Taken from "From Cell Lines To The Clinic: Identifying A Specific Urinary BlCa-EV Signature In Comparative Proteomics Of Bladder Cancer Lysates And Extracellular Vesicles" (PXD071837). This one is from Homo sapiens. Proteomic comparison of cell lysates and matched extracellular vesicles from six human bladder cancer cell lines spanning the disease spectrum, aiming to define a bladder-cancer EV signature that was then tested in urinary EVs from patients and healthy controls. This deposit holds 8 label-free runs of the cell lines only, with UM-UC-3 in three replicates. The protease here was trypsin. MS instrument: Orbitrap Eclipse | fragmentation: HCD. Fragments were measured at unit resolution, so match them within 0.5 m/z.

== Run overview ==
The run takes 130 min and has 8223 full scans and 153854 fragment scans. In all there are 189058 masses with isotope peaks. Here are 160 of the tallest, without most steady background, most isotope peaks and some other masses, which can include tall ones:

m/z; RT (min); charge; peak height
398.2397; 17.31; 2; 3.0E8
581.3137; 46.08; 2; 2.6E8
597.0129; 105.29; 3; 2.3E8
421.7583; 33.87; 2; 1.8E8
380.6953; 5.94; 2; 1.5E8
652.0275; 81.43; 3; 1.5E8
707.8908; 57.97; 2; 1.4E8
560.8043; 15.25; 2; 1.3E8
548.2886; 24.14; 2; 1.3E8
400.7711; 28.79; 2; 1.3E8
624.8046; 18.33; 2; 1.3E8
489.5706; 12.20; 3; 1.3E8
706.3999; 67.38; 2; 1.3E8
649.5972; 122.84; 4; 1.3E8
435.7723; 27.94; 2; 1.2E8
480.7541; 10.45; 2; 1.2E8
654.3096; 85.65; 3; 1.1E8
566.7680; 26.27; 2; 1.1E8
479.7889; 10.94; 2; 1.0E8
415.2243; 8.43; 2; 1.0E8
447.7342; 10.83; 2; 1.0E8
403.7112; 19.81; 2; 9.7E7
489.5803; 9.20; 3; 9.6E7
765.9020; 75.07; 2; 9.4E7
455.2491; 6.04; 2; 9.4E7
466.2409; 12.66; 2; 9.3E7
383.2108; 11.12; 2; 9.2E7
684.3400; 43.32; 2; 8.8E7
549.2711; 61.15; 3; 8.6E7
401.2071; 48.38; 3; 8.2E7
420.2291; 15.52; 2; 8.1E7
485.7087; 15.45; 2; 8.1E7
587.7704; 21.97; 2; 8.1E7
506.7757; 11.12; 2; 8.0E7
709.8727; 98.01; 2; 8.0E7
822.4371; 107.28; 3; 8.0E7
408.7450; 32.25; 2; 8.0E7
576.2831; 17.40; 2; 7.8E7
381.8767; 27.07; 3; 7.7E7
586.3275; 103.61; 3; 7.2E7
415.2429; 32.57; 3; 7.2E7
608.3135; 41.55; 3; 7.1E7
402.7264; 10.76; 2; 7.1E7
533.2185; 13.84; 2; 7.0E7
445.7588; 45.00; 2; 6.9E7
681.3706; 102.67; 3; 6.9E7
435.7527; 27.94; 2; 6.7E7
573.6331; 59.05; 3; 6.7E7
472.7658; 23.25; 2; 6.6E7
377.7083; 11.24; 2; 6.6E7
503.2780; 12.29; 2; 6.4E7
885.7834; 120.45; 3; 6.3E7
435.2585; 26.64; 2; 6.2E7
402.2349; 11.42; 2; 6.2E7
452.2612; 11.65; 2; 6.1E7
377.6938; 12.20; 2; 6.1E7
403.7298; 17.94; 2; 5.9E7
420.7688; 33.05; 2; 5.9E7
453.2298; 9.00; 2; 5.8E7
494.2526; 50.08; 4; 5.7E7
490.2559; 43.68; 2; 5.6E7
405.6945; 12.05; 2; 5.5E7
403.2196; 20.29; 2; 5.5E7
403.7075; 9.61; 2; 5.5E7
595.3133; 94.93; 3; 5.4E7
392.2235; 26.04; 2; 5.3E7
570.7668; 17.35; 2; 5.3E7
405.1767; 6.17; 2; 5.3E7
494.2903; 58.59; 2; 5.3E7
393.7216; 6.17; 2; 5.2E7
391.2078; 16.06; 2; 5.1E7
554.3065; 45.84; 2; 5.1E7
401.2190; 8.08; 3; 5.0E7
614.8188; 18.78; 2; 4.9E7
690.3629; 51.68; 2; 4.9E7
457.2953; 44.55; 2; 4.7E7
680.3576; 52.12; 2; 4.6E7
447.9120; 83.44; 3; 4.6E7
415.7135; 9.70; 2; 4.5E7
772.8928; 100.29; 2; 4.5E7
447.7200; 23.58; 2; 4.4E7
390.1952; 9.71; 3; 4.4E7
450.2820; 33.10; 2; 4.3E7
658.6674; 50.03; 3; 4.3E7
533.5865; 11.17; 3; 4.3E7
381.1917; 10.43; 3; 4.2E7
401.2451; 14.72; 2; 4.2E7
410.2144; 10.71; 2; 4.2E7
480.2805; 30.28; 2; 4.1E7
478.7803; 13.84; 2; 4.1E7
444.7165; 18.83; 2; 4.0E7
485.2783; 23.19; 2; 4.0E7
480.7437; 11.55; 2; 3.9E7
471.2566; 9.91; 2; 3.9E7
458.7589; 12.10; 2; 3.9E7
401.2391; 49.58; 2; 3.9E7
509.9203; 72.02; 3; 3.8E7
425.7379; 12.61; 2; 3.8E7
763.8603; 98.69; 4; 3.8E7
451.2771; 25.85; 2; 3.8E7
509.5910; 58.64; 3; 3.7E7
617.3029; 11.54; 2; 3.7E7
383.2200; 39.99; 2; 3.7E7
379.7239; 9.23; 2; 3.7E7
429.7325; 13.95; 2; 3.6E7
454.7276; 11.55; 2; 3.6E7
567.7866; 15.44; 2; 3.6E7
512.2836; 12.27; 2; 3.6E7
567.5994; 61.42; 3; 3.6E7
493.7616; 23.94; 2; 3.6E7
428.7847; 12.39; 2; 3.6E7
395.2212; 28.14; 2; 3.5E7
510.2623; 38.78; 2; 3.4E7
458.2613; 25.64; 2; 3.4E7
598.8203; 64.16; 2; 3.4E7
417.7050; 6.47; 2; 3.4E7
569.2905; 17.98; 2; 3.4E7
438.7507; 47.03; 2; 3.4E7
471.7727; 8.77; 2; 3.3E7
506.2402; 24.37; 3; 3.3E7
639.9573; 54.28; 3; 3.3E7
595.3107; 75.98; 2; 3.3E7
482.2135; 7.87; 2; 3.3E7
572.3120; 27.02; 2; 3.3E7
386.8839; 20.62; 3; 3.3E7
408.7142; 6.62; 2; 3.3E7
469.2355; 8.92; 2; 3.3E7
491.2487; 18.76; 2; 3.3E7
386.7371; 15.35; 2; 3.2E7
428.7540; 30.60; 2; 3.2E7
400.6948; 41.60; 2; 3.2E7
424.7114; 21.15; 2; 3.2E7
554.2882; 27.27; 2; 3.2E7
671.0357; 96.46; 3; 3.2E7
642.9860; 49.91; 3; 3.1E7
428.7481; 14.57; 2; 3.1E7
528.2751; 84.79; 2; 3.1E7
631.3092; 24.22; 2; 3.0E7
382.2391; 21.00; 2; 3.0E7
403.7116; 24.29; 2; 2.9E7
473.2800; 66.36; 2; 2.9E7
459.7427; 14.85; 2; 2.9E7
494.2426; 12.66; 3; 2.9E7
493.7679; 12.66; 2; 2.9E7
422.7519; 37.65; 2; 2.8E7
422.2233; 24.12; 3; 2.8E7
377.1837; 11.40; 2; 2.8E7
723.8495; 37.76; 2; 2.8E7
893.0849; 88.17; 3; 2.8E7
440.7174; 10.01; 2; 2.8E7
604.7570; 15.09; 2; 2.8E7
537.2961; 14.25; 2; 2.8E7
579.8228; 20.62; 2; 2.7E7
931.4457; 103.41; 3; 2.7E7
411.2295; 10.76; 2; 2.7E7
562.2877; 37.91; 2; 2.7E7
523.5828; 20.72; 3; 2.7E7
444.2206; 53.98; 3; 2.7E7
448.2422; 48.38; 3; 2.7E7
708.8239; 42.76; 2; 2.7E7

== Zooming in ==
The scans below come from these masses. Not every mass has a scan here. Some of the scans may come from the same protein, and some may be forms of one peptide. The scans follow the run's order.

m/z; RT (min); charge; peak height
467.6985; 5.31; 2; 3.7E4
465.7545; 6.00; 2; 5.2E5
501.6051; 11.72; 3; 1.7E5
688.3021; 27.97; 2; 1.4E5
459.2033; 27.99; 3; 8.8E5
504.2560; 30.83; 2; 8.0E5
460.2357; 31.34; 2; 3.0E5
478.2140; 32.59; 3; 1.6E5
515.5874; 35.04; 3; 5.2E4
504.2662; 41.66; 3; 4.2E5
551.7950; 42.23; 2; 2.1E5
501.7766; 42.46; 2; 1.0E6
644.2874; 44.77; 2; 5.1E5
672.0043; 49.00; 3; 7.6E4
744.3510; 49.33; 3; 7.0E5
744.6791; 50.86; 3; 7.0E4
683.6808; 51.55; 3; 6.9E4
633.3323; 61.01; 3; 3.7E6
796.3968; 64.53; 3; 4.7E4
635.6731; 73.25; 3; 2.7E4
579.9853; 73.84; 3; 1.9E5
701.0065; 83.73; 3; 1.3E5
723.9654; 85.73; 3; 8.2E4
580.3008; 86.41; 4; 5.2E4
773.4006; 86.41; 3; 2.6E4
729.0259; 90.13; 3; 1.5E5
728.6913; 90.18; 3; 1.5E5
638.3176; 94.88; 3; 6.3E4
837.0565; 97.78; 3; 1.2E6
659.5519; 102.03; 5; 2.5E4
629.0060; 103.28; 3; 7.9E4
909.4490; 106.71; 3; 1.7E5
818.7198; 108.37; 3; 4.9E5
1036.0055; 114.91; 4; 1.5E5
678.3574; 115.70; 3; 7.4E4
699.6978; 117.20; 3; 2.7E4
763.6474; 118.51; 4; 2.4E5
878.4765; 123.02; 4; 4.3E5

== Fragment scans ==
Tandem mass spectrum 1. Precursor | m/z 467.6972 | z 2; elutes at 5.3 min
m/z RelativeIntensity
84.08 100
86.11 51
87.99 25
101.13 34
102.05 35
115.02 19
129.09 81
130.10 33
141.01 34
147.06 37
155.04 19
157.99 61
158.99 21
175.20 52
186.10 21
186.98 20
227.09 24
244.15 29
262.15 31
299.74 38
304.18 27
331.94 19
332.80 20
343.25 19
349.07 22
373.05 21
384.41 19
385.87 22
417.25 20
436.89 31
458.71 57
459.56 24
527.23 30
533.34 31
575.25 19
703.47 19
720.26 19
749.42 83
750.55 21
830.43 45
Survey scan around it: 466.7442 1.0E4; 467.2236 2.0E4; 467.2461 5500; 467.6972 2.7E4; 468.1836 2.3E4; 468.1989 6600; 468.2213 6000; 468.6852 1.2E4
Peak annotations: 175.20 y1+ +R; 304.18 y2+ +E; 533.34 y4+ +ND; 331.94 y5++ +E; 749.42 y6+ +S; 186.10 b2+ +NA; 157.99 a2+; 458.71 parent-H2O++; 750.55 y6+ isotope
ID: NASENDER
Confidence in the match: 98%

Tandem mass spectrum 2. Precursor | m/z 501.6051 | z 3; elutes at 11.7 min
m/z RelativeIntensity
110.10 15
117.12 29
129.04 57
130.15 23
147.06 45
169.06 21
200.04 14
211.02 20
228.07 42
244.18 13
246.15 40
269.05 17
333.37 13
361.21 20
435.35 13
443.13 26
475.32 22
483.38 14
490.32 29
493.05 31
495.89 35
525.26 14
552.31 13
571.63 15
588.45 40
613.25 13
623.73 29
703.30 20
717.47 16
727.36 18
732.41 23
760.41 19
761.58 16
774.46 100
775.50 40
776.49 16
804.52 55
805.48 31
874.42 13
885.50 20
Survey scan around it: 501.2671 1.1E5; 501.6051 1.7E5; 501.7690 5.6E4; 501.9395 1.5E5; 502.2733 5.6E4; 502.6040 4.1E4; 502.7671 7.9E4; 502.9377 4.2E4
Peak annotations: 147.06 y1+ +K; 361.21 y3+ +TL; 475.32 y4+ +N; 588.45 y5+ +I; 717.47 y6+ +E; 804.52 y7+ +S; 623.73 y11++; 129.04 y1-H2O+ or b2++; 805.48 y7+ isotope
ID: KKPC[+57.0215]GQSEINTLK
Confidence in the match: 99%

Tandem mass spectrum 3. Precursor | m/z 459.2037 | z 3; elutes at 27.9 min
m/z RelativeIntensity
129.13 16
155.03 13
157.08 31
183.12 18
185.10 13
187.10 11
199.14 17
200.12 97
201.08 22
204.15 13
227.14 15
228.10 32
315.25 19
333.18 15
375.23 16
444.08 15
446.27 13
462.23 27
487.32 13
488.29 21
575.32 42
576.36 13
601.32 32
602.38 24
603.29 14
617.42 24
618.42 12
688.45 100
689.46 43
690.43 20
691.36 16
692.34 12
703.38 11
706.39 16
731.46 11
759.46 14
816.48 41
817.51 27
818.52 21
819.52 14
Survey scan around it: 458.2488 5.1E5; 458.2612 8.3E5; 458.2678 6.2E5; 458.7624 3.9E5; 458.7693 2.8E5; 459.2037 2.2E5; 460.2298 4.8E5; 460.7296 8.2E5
Peak annotations: 617.42 y6+; 487.32 y9++ +REA; 759.46 b6+; 601.32 b11++; 157.08 y1-H2O+; 375.23 a3+; 688.45 y7+ or b5+; 618.42 y6+ isotope
ID: QC[+57.0215]NREAC[+57.0215]GPAGR
Confidence in the match: 90%

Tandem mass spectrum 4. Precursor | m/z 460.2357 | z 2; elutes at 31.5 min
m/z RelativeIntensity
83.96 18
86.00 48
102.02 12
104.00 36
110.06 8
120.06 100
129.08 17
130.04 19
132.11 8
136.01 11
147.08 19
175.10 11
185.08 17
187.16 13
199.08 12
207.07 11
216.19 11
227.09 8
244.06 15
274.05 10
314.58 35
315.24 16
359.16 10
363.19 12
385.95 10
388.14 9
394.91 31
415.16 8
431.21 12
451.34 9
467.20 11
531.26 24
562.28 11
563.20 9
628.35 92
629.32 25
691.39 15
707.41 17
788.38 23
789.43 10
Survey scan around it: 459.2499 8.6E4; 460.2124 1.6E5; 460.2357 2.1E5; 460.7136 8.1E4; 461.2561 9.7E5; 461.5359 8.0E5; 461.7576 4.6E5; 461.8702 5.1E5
Peak annotations: no assignments
ID: no peptide assigned

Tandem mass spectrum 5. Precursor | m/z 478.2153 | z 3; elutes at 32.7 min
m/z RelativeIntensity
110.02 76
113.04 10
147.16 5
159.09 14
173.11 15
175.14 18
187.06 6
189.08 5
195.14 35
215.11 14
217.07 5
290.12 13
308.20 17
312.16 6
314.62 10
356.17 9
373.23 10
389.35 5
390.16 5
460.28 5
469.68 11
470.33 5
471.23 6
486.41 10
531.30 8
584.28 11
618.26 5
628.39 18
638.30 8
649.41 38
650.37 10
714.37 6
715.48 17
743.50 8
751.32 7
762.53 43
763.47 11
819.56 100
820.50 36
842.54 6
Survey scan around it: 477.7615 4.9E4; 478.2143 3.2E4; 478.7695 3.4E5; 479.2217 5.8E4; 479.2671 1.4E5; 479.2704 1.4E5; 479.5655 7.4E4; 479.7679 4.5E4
Peak annotations: 175.14 y1+ +R; 389.35 y3+ +TI; 195.14 y3++; 842.54 y8+; 486.41 y9++ +E; 189.08 b2+ +GM; 373.23 b7-H2O++; 110.02 imm(H); 159.09 imm(W)
ID: GMWSEGN[+0.9840]GSHTIR
Confidence in the match: 80%
Other contenders: GMWSEGNGSHTIR[+0.9840] (10%)

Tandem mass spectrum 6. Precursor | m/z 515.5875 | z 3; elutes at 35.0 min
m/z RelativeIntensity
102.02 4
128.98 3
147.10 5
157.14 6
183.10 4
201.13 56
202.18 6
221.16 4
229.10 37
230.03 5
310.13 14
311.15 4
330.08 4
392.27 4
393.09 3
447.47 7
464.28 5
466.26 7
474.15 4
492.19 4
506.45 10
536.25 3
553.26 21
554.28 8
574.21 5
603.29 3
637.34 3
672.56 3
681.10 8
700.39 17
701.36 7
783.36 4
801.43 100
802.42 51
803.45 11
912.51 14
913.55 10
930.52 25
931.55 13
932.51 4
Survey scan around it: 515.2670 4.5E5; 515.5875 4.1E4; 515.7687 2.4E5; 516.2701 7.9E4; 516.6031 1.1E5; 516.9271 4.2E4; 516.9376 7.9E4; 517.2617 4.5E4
Peak annotations: 536.25 y4+; 681.10 y11++; 201.13 b4++; 603.29 b11-H2O++
ID: AIDTHNQNDLTFR
Confidence in the match: 60%

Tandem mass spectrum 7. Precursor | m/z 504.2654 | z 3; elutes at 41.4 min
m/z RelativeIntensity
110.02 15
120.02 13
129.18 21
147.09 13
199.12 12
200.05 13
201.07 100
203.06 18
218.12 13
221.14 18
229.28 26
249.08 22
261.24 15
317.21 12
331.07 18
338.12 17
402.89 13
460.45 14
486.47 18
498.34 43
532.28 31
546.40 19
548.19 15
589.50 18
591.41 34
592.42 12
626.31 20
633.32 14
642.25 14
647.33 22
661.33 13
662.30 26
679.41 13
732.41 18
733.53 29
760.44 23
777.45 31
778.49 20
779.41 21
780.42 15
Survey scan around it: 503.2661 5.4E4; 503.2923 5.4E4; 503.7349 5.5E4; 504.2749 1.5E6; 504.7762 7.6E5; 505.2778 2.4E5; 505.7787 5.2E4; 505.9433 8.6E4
Peak annotations: 147.09 y1+ +K; 218.12 y2+ +A; 591.41 y5+ +PYI; 733.53 y7+ +AA; 679.41 b5+; 647.33 b11++; 129.18 y1-H2O+; 249.08 b2-H2O+; 661.33 b5-H2O+; 760.44 b6-H2O+; 662.30 y6+ or b5-NH3+; 498.34 parent-H2O+++; 110.02 imm(H); 120.02 imm(F); 592.42 y5+ isotope
ID: EHFQHVAAPYIAK
Confidence in the match: 99%

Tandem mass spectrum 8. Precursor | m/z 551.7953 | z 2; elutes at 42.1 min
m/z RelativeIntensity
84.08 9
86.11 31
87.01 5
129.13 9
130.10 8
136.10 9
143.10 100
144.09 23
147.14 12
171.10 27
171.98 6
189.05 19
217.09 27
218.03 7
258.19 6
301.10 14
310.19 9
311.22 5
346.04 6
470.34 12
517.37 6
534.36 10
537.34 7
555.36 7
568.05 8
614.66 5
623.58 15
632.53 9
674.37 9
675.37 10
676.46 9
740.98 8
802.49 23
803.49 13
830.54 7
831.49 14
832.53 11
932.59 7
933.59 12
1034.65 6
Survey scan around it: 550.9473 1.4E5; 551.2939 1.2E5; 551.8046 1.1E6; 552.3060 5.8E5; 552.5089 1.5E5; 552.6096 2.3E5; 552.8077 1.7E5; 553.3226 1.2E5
Peak annotations: no assignments
ID: no confident match

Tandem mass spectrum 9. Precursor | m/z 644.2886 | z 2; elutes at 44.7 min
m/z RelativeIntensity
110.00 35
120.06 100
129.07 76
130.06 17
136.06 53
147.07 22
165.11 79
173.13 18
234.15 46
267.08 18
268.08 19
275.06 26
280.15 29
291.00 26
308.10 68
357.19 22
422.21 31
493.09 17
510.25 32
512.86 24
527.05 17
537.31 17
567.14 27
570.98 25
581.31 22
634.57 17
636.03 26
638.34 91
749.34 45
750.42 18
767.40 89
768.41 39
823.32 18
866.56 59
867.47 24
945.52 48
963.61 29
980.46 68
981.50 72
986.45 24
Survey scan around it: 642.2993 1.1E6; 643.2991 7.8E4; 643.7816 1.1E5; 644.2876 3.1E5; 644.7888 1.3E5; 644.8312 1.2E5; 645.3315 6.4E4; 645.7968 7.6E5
Peak annotations: 147.07 y1+ +K; 234.15 y2+ +S; 510.25 y4+ +FE; 581.31 y5+ +A; 638.34 y6+ +G; 767.40 y7+ +E; 866.56 y8+ +V; 980.46 y9+ +N; 570.98 y10++ +C[+57.0215]; 308.10 b2+ +FC[+57.0215]; 422.21 b3+ +N; 129.07 y1-H2O+; 280.15 a2+; 768.41 y7+ isotope; 867.47 y8+ isotope
ID: FC[+57.0215]NVEGAFESK
Confidence in the match: 99%

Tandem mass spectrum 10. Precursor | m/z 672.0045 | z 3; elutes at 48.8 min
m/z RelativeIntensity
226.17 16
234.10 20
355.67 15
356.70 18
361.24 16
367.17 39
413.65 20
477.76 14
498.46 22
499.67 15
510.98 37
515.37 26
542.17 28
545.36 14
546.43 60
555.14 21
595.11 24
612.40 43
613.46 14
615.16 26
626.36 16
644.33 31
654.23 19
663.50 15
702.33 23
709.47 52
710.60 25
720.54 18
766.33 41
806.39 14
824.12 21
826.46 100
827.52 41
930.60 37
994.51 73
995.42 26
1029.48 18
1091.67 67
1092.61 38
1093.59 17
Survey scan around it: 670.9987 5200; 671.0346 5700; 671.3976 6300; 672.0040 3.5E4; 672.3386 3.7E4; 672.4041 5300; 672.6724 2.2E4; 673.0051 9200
Peak annotations: 234.10 y2+ +SK; 515.37 y5+ +PPS; 612.40 y6+ +P; 709.47 y7+ +P; 994.51 y10+ +PMG; 1091.67 y11+ +P; 546.43 y11++; 595.11 y12++ +P; 826.46 b9+; 510.98 b11++ +PP; 702.33 b15++; 644.33 b14-H2O++ or a7+; 766.33 y8+ or y16++; 613.46 y6+ isotope; 710.60 y7+ isotope; 827.52 b9+ isotope; 995.42 y10+ isotope; 1092.61 y11+ isotope
ID: VPASETSPGPPPMGPPPPSSK
Confidence in the match: 90%

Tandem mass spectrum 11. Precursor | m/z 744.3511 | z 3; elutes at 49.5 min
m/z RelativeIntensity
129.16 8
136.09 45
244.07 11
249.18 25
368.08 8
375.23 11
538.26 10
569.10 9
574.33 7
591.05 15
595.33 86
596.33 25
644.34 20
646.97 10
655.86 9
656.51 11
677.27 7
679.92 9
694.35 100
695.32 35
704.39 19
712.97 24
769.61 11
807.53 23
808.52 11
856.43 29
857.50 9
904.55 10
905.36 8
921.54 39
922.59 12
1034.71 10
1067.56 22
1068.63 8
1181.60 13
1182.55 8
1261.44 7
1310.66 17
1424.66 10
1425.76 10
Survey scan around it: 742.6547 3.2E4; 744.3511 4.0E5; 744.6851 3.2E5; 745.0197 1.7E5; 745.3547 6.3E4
Peak annotations: 375.23 y3+ +NNK; 538.26 y4+ +Y; 595.33 y5+ +G; 694.35 y6+ +V; 807.53 y7+ +I; 921.54 y8+ +N; 1034.71 y18++; 644.34 b5+; 856.43 b7+ +PD; 1067.56 b9+ +PN; 1181.60 b10+ +N; 1310.66 b11+ +E; 655.86 b11++; 1424.66 b12+ +N; 712.97 b12++; 769.61 b13++ +I; 129.16 y1-H2O+; 677.27 y6-NH3+; 904.55 y8-NH3+; 249.18 a2+; 136.09 imm(Y); 596.33 y5+ isotope; 695.32 y6+ isotope; 808.52 y7+ isotope; 857.50 b7+ isotope; 922.59 y8+ isotope; 1068.63 b9+ isotope; 1182.55 b10+ isotope; 1425.76 b12+ isotope
ID: YLTEHPDPNNENIVGYNNK
Confidence in the match: 99%

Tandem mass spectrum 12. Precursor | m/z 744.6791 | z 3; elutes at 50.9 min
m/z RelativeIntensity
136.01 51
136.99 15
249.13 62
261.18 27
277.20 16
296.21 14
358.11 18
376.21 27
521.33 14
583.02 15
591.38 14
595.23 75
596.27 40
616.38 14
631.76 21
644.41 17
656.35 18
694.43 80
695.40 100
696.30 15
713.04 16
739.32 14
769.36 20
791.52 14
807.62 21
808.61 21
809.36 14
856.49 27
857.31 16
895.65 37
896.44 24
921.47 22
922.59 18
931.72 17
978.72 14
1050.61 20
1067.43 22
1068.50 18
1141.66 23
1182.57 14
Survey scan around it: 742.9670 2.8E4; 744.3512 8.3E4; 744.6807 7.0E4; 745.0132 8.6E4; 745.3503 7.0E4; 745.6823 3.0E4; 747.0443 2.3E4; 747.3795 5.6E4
Peak annotations: 261.18 y2+ +NK; 595.23 y5+ +GYN; 694.43 y6+ +V; 807.62 y7+ +I; 921.47 y8+ +N; 1050.61 y9+ +E; 978.72 y17++; 277.20 b2+ +YL; 644.41 b5+ +TEH; 856.49 b7+ +PD; 1182.57 b10+ +PN[+0.9840]N; 656.35 b11++ +E; 521.33 y4-NH3+; 249.13 a2+; 616.38 a5+; 583.02 y10++ or b10-H2O++; 136.01 imm(Y); 857.31 b7+ isotope
ID: YLTEHPDPN[+0.9840]NENIVGYNNK
Confidence in the match: 35%
Other contenders: YLTEHPDPNNENIVGYN[+0.9840]NK (30%); YLTEHPDPNN[+0.9840]ENIVGYNNK (20%)

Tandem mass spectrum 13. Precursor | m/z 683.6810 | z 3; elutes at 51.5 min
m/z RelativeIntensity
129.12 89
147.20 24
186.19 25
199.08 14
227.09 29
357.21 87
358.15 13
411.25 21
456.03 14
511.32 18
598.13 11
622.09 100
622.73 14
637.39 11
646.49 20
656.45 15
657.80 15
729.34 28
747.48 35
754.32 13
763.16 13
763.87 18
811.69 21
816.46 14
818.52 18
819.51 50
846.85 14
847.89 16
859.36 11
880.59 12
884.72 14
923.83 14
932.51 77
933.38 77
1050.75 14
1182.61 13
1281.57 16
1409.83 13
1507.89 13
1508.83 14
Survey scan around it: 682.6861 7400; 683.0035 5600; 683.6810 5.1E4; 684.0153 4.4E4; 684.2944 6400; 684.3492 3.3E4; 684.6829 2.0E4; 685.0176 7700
Peak annotations: 147.20 y1+ +K; 357.21 y3+ +PL; 656.45 y6+ +TVV; 816.46 y7+ +C[+57.0215]; 1050.75 y9+ +PH; 763.16 y13++; 819.51 y14++ +I; 932.51 y16++ +PE; 622.09 y16+++; 186.19 b2+ +GK; 846.85 b15++; 129.12 y1-H2O+; 358.15 y3+ isotope
ID: GKPEIAC[+57.0215]ENPHC[+57.0215]TVVPLK
Confidence in the match: 99%

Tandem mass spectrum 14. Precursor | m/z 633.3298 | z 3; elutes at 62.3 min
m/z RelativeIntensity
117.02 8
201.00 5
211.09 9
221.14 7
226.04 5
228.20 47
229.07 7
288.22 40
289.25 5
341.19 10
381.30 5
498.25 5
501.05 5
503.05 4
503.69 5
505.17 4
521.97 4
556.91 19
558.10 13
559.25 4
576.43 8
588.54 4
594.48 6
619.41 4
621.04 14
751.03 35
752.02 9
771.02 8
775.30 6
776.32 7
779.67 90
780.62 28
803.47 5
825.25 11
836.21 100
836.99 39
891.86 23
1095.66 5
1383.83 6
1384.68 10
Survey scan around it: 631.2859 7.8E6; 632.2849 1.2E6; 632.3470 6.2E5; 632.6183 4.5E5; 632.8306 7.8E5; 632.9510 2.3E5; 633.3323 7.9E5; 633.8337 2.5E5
Peak annotations: 288.22 y2+ +LR; 556.91 y10++; 621.04 y11++ +Q; 751.03 y13++ +PY; 501.05 y13+++; 779.67 y14++ +G; 836.21 y15++ +L; 228.20 b2+ +VQ; 341.19 b3+ +L; 1095.66 y10-NH3+; 211.09 b2-NH3+; 381.30 b4-NH3+; 588.54 b11-H2O++
ID: VQLGPYQPGRPAAC[+57.0215]DLR
Confidence in the match: 90%

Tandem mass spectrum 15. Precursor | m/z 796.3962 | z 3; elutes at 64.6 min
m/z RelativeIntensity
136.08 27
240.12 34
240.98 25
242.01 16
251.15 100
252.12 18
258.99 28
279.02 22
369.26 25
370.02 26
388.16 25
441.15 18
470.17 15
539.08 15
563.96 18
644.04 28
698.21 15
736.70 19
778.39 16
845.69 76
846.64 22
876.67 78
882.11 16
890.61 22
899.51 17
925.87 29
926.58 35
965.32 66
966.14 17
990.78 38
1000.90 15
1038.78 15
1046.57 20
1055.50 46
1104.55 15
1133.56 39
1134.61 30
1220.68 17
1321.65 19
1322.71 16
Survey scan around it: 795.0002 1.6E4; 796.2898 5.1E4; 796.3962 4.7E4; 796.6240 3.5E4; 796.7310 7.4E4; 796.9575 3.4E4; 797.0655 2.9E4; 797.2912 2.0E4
Peak annotations: 1133.56 y11+; 1220.68 y12+ +S; 1321.65 y13+ +T; 845.69 y17++; 563.96 y17+++; 644.04 y20+++ +PAA; 1000.90 y21++ +A; 258.99 b2+ +EE; 388.16 b3+ +E; 698.21 b7+; 882.11 b9+ +PS; 370.02 b3-H2O+; 441.15 b4-H2O+ or y13+++; 778.39 y7-NH3+ or b8-NH3+; 965.32 y9+ or y20++; 1134.61 y11+ isotope; 1322.71 y13+ isotope
ID: EEEAPAAPSLATSPALGHPESTPK
Confidence in the match: 90%

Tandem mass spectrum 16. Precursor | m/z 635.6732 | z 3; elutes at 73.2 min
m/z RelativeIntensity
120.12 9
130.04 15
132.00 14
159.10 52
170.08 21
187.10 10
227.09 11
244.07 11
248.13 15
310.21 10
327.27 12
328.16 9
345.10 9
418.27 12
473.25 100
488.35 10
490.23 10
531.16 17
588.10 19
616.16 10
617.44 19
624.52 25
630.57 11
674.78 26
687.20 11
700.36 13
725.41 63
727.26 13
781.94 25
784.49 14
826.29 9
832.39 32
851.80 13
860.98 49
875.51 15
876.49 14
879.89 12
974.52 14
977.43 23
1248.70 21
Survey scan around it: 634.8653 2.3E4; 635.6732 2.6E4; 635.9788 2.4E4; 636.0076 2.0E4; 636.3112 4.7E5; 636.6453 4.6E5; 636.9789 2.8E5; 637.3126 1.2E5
Peak annotations: 418.27 y4+; 531.16 y5+ +L; 784.49 y8+ +GPV; 832.39 y16++; 879.89 y17-H2O++; 700.36 b6-NH3+; 327.27 a3+; 727.26 y7+ or y14++
ID: QILPHQMTTAGPVLGEGR
Confidence in the match: 90%

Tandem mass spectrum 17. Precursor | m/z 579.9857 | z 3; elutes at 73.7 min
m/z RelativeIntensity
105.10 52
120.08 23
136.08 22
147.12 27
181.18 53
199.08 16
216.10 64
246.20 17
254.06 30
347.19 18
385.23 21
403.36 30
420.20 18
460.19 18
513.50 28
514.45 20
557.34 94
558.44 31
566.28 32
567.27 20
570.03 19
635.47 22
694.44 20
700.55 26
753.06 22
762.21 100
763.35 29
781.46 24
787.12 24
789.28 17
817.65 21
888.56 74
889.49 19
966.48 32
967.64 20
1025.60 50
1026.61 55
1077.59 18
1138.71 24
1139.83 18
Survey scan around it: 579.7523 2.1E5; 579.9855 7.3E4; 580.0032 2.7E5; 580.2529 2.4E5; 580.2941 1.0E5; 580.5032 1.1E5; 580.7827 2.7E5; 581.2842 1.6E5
Peak annotations: 147.12 y1+ +K; 246.20 y2+ +V; 347.19 y3+ +T; 557.34 y5+ +PL; 888.56 y8+ +SED; 1025.60 y9+ +H; 513.50 y9++; 1138.71 y10+ +I; 570.03 y10++; 762.21 y14++; 216.10 b2+ +SQ; 753.06 y14-H2O++; 199.08 b2-NH3+; 460.19 b9-H2O++ or y4+; 558.44 y5+ isotope; 889.49 y8+ isotope; 1139.83 y10+ isotope
ID: SQGTLIIHSEDPLTVK
Confidence in the match: 99%

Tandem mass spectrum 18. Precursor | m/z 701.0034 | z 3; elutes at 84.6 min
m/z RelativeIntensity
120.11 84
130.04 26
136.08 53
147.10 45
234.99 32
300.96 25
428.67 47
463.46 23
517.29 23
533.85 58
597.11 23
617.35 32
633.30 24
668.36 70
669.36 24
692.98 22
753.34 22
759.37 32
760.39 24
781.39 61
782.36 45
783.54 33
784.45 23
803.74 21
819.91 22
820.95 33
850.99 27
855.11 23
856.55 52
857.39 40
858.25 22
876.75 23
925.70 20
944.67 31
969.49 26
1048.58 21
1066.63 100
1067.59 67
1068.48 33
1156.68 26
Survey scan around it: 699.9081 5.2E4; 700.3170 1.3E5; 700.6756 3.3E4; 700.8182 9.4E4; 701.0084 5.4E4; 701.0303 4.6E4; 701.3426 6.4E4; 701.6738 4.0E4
Peak annotations: 147.10 y1+ +K; 517.29 y5+; 759.37 y7+ +EI; 856.55 y8+ +P; 668.36 b6+; 781.39 b7+ +I; 130.04 y1-NH3+; 753.34 y14++ or a7+; 136.08 imm(Y); 669.36 b6+ isotope
ID: HIDC[+57.0215]AAIYGN[+0.9840]EPEIGEALK
Confidence in the match: 80%

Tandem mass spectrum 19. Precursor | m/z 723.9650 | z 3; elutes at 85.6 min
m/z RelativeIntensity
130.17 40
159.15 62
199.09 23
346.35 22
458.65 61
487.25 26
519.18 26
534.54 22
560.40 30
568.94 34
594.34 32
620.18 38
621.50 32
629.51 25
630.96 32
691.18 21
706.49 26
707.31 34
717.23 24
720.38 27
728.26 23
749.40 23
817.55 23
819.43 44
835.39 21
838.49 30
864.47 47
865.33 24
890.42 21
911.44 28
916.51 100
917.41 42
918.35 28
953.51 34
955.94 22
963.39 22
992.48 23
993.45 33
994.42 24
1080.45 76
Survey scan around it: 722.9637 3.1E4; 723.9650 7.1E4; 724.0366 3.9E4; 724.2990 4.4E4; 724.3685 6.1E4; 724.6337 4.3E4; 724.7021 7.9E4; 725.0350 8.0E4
Peak annotations: 519.18 y4+; 620.18 y5+ +T; 749.40 y6+ +E; 864.47 y7+ +D; 993.45 y8+ +E; 1080.45 y9+ +S; 955.94 y15++; 560.40 b4+; 720.38 b5+ +C[+57.0215]; 346.35 a3+; 817.55 b13-H2O++ or b6+; 159.15 imm(W); 865.33 y7+ isotope; 994.42 y8+ isotope
ID: MQNWC[+57.0215]PSWSEDETLC[+57.0215]AR
Confidence in the match: 99%

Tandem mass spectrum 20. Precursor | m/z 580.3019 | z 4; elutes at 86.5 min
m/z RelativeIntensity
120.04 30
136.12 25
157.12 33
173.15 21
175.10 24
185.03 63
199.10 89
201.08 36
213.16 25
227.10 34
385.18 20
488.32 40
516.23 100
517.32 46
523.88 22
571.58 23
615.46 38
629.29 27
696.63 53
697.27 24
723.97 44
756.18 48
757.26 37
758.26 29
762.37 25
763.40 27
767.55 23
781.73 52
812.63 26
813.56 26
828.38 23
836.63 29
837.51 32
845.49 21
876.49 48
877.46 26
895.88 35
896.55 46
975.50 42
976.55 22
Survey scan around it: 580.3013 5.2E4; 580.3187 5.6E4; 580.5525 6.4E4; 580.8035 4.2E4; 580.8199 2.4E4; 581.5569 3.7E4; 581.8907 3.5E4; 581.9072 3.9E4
Peak annotations: 696.63 y12++; 781.73 y14++ +GL; 845.49 y15++ +Q; 895.88 y16++ +T; 227.10 b2+ +IL; 629.29 b6+; 199.10 a2+
ID: ILSDVTQGLPHAHSAC[+57.0215]LEELK
Confidence in the match: 90%

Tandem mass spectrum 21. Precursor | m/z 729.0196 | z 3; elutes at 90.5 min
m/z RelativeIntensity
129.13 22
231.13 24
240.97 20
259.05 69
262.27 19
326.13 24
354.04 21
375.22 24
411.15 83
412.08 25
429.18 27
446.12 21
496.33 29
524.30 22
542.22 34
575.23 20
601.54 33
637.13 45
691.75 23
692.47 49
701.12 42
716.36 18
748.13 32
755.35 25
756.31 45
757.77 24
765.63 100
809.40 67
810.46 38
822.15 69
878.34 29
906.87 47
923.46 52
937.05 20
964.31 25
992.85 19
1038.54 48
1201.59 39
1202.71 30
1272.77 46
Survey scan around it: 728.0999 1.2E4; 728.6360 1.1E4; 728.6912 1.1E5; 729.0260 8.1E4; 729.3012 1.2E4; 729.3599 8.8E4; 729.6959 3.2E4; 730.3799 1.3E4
Peak annotations: 262.27 y2+ +SR; 375.22 y3+ +L; 446.12 y4+ +A; 575.23 y5+ +E; 809.40 y7+ +PH; 923.46 y8+ +N; 1038.54 y9+ +D; 1201.59 y10+ +Y; 601.54 y10++; 1272.77 y11+ +A; 637.13 y11++; 701.12 y12++ +Q[+0.9840]; 765.63 y13++ +E; 822.15 y14++ +I; 964.31 y17++ +LGL; 259.05 b2+ +EE; 429.18 b4+ +LG; 542.22 b5+ +L; 692.47 y12-H2O++; 240.97 b2-H2O+; 411.15 b4-H2O+; 524.30 b5-H2O+; 231.13 a2+; 412.08 b4-H2O+ isotope; 810.46 y7+ isotope; 1202.71 y10+ isotope
ID: EELGLIEQ[+0.9840]AYDNPHEALSR
Confidence in the match: 75%
Other contenders: EELGLIEQAYDNPHEALSR picked at isotope +1 (15%)

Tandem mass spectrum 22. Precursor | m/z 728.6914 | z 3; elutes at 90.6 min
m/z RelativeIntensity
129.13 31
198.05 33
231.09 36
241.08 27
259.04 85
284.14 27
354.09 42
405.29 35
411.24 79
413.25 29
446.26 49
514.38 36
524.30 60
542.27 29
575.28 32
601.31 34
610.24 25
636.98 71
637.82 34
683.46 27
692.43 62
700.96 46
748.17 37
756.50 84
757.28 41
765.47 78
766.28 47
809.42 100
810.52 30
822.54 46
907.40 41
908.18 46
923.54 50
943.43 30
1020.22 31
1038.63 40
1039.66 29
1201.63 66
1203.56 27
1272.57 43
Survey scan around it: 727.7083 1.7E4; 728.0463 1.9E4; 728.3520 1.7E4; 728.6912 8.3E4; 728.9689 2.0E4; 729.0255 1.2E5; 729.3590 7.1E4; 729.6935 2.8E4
Peak annotations: 446.26 y4+; 575.28 y5+ +E; 809.42 y7+ +PH; 405.29 y7++; 923.54 y8+ +N; 1038.63 y9+ +D; 1201.63 y10+ +Y; 601.31 y10++; 1272.57 y11+ +A; 636.98 y11++; 700.96 y12++ +Q; 765.47 y13++ +E; 907.40 y16++ +GLI; 259.04 b2+ +EE; 542.27 b5+ +LGL; 241.08 b2-H2O+; 524.30 b5-H2O+; 231.09 a2+; 810.52 y7+ isotope; 1039.66 y9+ isotope
ID: EELGLIEQAYDNPHEALSR
Confidence in the match: 99%

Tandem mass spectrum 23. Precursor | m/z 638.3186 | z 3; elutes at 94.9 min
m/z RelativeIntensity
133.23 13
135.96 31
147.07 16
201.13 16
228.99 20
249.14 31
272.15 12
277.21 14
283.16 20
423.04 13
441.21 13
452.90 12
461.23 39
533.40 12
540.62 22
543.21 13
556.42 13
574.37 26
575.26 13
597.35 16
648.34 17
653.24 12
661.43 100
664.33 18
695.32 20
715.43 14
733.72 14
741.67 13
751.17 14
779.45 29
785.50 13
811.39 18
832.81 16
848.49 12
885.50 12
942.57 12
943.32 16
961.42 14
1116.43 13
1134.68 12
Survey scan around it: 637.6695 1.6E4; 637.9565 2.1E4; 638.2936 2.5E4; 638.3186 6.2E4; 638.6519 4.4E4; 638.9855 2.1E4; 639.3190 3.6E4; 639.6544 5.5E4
Peak annotations: 147.07 y1+ +K; 533.40 y5+; 648.34 y6+ +D; 779.45 y7+ +M; 942.57 y8+ +Y; 661.43 y12++; 277.21 b2+ +YL; 1134.68 b10+; 461.23 b4-H2O+; 574.37 b5-H2O+; 249.14 a2+; 135.96 imm(Y); 575.26 b5-H2O+ isotope
ID: YLDSIPPGQYMDSSLVK
Confidence in the match: 90%

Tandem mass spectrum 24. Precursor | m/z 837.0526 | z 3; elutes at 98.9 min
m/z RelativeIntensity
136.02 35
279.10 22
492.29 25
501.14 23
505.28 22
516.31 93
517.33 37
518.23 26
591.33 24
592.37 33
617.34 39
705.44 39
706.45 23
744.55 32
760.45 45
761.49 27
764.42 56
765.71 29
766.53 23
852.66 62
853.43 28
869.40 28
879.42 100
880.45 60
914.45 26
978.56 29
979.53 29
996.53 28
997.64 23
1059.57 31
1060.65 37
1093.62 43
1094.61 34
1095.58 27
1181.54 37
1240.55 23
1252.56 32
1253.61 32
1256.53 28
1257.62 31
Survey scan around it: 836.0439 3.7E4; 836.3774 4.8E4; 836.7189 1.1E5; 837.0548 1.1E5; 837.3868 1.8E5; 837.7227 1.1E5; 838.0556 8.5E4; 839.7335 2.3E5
Peak annotations: 516.31 y4+; 617.34 y5+ +T; 764.42 y6+ +F; 879.42 y7+ +D; 978.56 y8+ +V; 1093.62 y9+ +D; 1256.53 y10+ +Y; 501.14 b4+; 996.53 b9+; 1181.54 b11+ +GQ; 591.33 b11++; 1252.56 b12+ +A; 765.71 b14++ +YD; 136.02 imm(Y); 517.33 y4+ isotope; 880.45 y7+ isotope; 997.64 b9+ isotope; 1094.61 y9+ isotope; 1253.61 b12+ isotope
ID: VTYHPDGPEGQAYDVDFTPPFR picked at isotope +1
Confidence in the match: 85%

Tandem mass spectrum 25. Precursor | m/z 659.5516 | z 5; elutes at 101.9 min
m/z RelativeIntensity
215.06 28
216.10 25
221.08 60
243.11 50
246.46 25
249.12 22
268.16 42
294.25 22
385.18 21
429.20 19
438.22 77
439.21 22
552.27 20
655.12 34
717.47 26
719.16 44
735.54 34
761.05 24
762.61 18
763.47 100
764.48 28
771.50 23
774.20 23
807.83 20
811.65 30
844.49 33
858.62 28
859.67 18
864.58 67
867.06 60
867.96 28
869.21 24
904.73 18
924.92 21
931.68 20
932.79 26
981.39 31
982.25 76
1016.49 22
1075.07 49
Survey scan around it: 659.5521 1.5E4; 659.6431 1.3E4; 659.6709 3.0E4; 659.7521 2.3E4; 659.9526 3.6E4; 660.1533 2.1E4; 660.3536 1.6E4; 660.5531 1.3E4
Peak annotations: 246.46 y2+ +VK; 811.65 y14++; 869.21 y15++ +D; 981.39 y17++ +PQ; 655.12 y17+++; 844.49 y23+++; 438.22 b4+; 268.16 b5++ +P; 763.47 b7+ +PM; 931.68 b9+ +PA; 439.21 b4+ isotope; 764.48 b7+ isotope
ID: RAPLPPMPASQSVPQDLAHIQERPASC[+57.0215]IVK
Confidence in the match: 90%

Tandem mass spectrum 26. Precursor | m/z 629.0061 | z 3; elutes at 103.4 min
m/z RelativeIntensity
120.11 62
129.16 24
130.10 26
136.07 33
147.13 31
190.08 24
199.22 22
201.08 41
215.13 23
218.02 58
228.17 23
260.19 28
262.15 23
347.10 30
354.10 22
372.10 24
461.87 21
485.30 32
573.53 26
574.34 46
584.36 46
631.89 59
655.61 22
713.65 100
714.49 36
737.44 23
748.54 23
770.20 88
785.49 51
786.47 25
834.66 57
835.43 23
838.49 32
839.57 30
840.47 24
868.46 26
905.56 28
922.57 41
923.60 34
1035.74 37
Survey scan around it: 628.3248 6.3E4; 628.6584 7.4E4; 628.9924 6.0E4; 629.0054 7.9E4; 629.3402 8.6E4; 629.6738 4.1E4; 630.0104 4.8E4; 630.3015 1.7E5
Peak annotations: 147.13 y1+ +K; 260.19 y2+ +L; 785.49 y7+; 922.57 y8+ +H; 461.87 y8++; 1035.74 y9+ +L; 631.89 y11++ +VQ; 713.65 y12++ +Y; 770.20 y13++ +L; 834.66 y14++ +E; 218.02 b2+ +GC[+57.0215]; 347.10 b3+ +E; 129.16 y1-H2O+; 130.10 y1-NH3+; 190.08 a2+; 905.56 y8-NH3+ or y15-H2O++; 136.07 imm(Y); 786.47 y7+ isotope
ID: GC[+57.0215]ELYVQLHGIQQVLK
Confidence in the match: 99%

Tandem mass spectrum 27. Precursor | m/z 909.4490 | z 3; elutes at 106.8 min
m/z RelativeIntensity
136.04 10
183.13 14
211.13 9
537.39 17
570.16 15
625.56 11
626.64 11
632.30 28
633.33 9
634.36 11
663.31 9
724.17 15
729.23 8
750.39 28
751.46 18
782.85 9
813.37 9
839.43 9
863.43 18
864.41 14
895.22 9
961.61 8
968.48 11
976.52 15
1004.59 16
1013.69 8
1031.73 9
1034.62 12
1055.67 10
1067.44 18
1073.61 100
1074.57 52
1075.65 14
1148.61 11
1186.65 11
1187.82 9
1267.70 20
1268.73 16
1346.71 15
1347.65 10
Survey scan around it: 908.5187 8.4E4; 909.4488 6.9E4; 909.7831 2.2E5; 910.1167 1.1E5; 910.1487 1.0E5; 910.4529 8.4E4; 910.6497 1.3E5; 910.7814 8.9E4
Peak annotations: 663.31 y5+; 750.39 y6+ +S; 863.43 y7+ +I; 976.52 y8+ +I; 1073.61 y9+ +P; 537.39 y9++; 1186.65 y10+ +L; 1346.71 y11+ +C[+57.0215]; 839.43 b7+; 968.48 b8+ +E; 1267.70 b11+ +NGQ; 634.36 b11++; 1055.67 y9-H2O+; 625.56 b11-H2O++; 136.04 imm(Y); 751.46 y6+ isotope; 1074.57 y9+ isotope; 1187.82 y10+ isotope; 1268.73 b11+ isotope; 1347.65 y11+ isotope
ID: IYHPNVDENGQIC[+57.0215]LPIISSENWK
Confidence in the match: 99%

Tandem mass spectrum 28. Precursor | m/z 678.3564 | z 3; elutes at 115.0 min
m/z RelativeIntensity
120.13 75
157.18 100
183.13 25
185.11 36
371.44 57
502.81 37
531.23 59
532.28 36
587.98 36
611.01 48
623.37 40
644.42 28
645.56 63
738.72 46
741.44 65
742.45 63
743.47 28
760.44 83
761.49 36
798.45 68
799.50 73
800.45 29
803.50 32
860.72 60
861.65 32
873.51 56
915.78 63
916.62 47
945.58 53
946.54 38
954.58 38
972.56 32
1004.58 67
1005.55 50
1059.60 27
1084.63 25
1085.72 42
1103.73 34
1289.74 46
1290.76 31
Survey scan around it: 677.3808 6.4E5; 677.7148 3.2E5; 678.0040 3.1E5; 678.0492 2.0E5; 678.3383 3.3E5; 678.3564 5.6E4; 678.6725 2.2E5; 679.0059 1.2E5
Peak annotations: 644.42 y5+; 945.58 y8+ +SDV; 1059.60 y9+ +N; 623.37 y11++ +SV; 587.98 b11++; 1289.74 b12+ +D; 645.56 b12++; 157.18 y1-H2O+; 946.54 y8+ isotope; 1290.76 b12+ isotope
ID: SQRSQISSVNSDVEALRR picked at isotope +1
Confidence in the match: 35%

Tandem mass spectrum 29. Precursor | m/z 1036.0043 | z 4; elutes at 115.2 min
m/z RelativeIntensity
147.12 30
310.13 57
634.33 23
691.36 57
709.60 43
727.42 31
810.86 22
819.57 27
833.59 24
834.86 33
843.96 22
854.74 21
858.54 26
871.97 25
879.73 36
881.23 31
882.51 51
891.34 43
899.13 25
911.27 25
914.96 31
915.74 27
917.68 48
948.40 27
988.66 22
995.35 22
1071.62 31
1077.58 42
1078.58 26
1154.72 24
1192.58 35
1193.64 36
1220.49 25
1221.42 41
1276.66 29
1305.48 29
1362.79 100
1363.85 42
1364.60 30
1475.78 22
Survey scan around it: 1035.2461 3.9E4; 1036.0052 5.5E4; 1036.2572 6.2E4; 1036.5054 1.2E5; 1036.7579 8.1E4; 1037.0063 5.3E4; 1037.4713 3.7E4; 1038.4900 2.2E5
Peak annotations: 147.12 y1+ +K; 310.13 y2+ +Y; 634.33 y5+ +PQV; 691.36 y6+ +G; 819.57 y7+ +Q; 948.40 y8+ +E; 1077.58 y9+ +E; 1192.58 y10+ +D; 1305.48 y11+ +I; 1362.79 y12+ +G; 1475.78 y13+ +I; 727.42 b7+; 1154.72 b20++; 1220.49 b21++ +M; 1276.66 b22++ or a12+; 1078.58 y9+ isotope; 1363.85 y12+ isotope
ID: IADISQVYTQNAEMRPLGC[+57.0215]C[+57.0215]MILIGIDEEQGPQVYK picked at isotope +1
Confidence in the match: 80%
Other contenders: IADISQVYTQNAEMR[+0.9840]PLGC[+57.0215]C[+57.0215]MILIGIDEEQGPQVYK (5%)

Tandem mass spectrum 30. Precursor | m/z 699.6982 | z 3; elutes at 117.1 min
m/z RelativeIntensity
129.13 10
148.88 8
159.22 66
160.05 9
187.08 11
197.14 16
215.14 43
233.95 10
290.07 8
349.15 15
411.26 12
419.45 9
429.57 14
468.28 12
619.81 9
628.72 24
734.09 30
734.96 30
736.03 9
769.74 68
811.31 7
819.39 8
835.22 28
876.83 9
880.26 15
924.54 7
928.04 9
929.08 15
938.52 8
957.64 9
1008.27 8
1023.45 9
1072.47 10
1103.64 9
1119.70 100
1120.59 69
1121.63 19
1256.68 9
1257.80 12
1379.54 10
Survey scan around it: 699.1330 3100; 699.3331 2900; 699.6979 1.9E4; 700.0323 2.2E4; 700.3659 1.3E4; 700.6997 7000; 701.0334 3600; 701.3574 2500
Peak annotations: 1119.70 y9+; 1256.68 y10+ +H; 628.72 y10++; 734.09 y12++ +PL; 769.74 y13++ +A; 835.22 y14++ +M; 928.04 y15++ +W; 619.81 y10-H2O++; 411.26 b3-H2O+; 215.14 a2+; 159.22 imm(W); 1120.59 y9+ isotope
ID: ELWMAPLHPFLLQC[+57.0215]VSR
Confidence in the match: 90%

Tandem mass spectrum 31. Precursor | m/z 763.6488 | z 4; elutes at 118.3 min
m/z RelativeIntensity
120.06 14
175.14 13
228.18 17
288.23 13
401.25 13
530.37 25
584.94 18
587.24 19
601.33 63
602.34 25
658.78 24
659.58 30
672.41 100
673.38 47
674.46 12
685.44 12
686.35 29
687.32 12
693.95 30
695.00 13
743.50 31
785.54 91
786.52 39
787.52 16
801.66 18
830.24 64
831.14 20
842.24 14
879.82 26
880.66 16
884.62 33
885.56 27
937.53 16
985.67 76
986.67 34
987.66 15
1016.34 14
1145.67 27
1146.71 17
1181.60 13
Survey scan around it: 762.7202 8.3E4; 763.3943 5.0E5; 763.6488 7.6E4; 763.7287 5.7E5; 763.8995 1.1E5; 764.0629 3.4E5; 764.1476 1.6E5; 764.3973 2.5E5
Peak annotations: 1145.67 y10+; 693.95 y12++ +LK; 801.66 y15++ +GAS; 830.24 y16++ +G; 879.82 y17++ +V; 884.62 y25+++; 937.53 y27+++ +AS; 401.25 b4+; 1181.60 b11+; 1016.34 b10-H2O+; 120.06 imm(F); 1146.71 y10+ isotope
ID: ELASQPDVDGFLVGGASLKPEFVDIINAK + a sodium ion in place of a proton (+21.982 Da) (site open)
Confidence in the match: 40%

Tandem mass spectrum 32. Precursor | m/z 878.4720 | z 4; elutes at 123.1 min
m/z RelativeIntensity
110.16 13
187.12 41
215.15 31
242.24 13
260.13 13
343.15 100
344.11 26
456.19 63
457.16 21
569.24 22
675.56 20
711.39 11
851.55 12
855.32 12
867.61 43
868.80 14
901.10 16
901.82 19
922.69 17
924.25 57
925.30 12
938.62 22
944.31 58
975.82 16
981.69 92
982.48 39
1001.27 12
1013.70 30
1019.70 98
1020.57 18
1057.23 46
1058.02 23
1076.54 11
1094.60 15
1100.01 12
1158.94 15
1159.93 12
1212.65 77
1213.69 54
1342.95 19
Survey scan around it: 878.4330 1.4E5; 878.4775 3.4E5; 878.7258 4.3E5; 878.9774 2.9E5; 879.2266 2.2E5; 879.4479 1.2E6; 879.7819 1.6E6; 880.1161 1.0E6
Peak annotations: 260.13 y2+ +LK; 1212.65 y11+; 675.56 y12++ +H; 867.61 y16++; 924.25 y17++ +L; 1158.94 y21++; 901.10 y24+++ +SC[+57.0215]H; 981.69 y26+++ +LE; 1057.23 y28+++ +II; 215.15 b2+ +DV; 343.15 b3+ +Q; 456.19 b4+ +I; 569.24 b5+ +I; 242.24 y2-H2O+; 187.12 a2+; 110.16 imm(H); 457.16 b4+ isotope; 1213.69 y11+ isotope
ID: DVQIILESC[+57.0215]HNQNILGTILHPN[+0.9840]GNITELLLK
Confidence in the match: 55%
Other contenders: DVQIILESC[+57.0215]HNQNILGTILHPNGN[+0.9840]ITELLLK (30%)

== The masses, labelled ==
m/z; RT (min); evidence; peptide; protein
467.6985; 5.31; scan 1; NASENDER; ADNP
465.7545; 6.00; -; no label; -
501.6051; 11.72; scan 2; KKPC[+57.0215]GQSEINTLK; PSTPIP2
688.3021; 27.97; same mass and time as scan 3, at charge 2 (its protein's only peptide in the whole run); QC[+57.0215]NREAC[+57.0215]GPAGR; ADGRB1 (rests on one peptide)
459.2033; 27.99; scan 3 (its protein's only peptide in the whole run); QC[+57.0215]NREAC[+57.0215]GPAGR; ADGRB1 (rests on one peptide)
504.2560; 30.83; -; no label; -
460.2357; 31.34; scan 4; no label; -
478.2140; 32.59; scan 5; GMWSEGN[+0.9840]GSHTIR (site uncertain); SND1
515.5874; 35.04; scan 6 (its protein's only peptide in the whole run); AIDTHNQNDLTFR (uncertain); THUMPD2, if the peptide is right (rests on one peptide)
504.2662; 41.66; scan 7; EHFQHVAAPYIAK; ADNP
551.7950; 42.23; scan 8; no label; -
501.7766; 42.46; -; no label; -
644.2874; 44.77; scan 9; FC[+57.0215]NVEGAFESK; DPYSL3
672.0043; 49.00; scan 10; VPASETSPGPPPMGPPPPSSK; SRA1
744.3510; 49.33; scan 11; YLTEHPDPNNENIVGYNNK; PRPF8
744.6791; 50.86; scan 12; YLTEHPDPN[+0.9840]NENIVGYNNK (site uncertain); PRPF8
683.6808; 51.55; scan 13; GKPEIAC[+57.0215]ENPHC[+57.0215]TVVPLK; VEZT
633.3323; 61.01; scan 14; VQLGPYQPGRPAAC[+57.0215]DLR; FRMD8
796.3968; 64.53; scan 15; EEEAPAAPSLATSPALGHPESTPK; MICALL1
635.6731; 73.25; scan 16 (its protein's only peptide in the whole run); QILPHQMTTAGPVLGEGR; FBXW5 (rests on one peptide)
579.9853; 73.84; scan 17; SQGTLIIHSEDPLTVK; COBLL1
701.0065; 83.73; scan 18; HIDC[+57.0215]AAIYGN[+0.9840]EPEIGEALK (uncertain); AKR1A1, if the peptide is right
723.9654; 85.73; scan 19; MQNWC[+57.0215]PSWSEDETLC[+57.0215]AR; EIF2A
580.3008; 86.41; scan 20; ILSDVTQGLPHAHSAC[+57.0215]LEELK; VEZT
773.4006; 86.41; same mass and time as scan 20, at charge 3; ILSDVTQGLPHAHSAC[+57.0215]LEELK; VEZT
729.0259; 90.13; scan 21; EELGLIEQ[+0.9840]AYDNPHEALSR (uncertain); PRPF8
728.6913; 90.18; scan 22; EELGLIEQAYDNPHEALSR; PRPF8
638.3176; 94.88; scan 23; YLDSIPPGQYMDSSLVK; CDK1
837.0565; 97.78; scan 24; VTYHPDGPEGQAYDVDFTPPFR picked at isotope +1; KARS1
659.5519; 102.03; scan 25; RAPLPPMPASQSVPQDLAHIQERPASC[+57.0215]IVK; COBLL1
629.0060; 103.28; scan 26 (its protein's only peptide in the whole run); GC[+57.0215]ELYVQLHGIQQVLK; PRKAR1B (rests on one peptide)
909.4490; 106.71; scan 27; IYHPNVDENGQIC[+57.0215]LPIISSENWK; UBE2L6
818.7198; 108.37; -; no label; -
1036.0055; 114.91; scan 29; IADISQVYTQNAEMRPLGC[+57.0215]C[+57.0215]MILIGIDEEQGPQVYK picked at isotope +1 (modification uncertain); PSMA6
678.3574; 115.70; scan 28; SQRSQISSVNSDVEALRR picked at isotope +1 (only a guess); MPRIP, if the peptide is right
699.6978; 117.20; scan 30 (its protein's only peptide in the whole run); ELWMAPLHPFLLQC[+57.0215]VSR; RASAL1 (rests on one peptide)
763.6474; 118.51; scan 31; ELASQPDVDGFLVGGASLKPEFVDIINAK with a sodium ion in place of a proton (+21.982 Da); the site is not settled (only a guess); TPI1, if the peptide is right
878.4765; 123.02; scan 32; DVQIILESC[+57.0215]HNQNILGTILHPN[+0.9840]GNITELLLK (site uncertain); SND1

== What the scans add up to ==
- Scans 1 and 7: 2 peptides of Activity-dependent neuroprotector homeobox protein (ADNP, Q9H2P0). These scans cover residues 187-199 and 1049-1056 of its 1102 residues.
- Scans 5 and 32: 2 peptides of Staphylococcal nuclease domain-containing protein 1 (SND1, Q7KZF4). These scans cover residues 162-174 and 260-290 of its 910 residues.
- Scans 11, 12, 21 and 22: 2 peptides of Pre-mRNA-processing-splicing factor 8 (PRPF8, Q6P2Q9). These scans cover residues 862-880 and 1113-1131 of its 2335 residues.
- Scans 13 and 20: 2 peptides of Vezatin (VEZT, Q9HBM0). These scans cover residues 373-393 and 508-525 of its 779 residues.
- Scans 17 and 25: 2 peptides of Cordon-bleu protein-like 1 (COBLL1, Q53SF7). These scans cover residues 294-323 and 659-674 of its 1128 residues.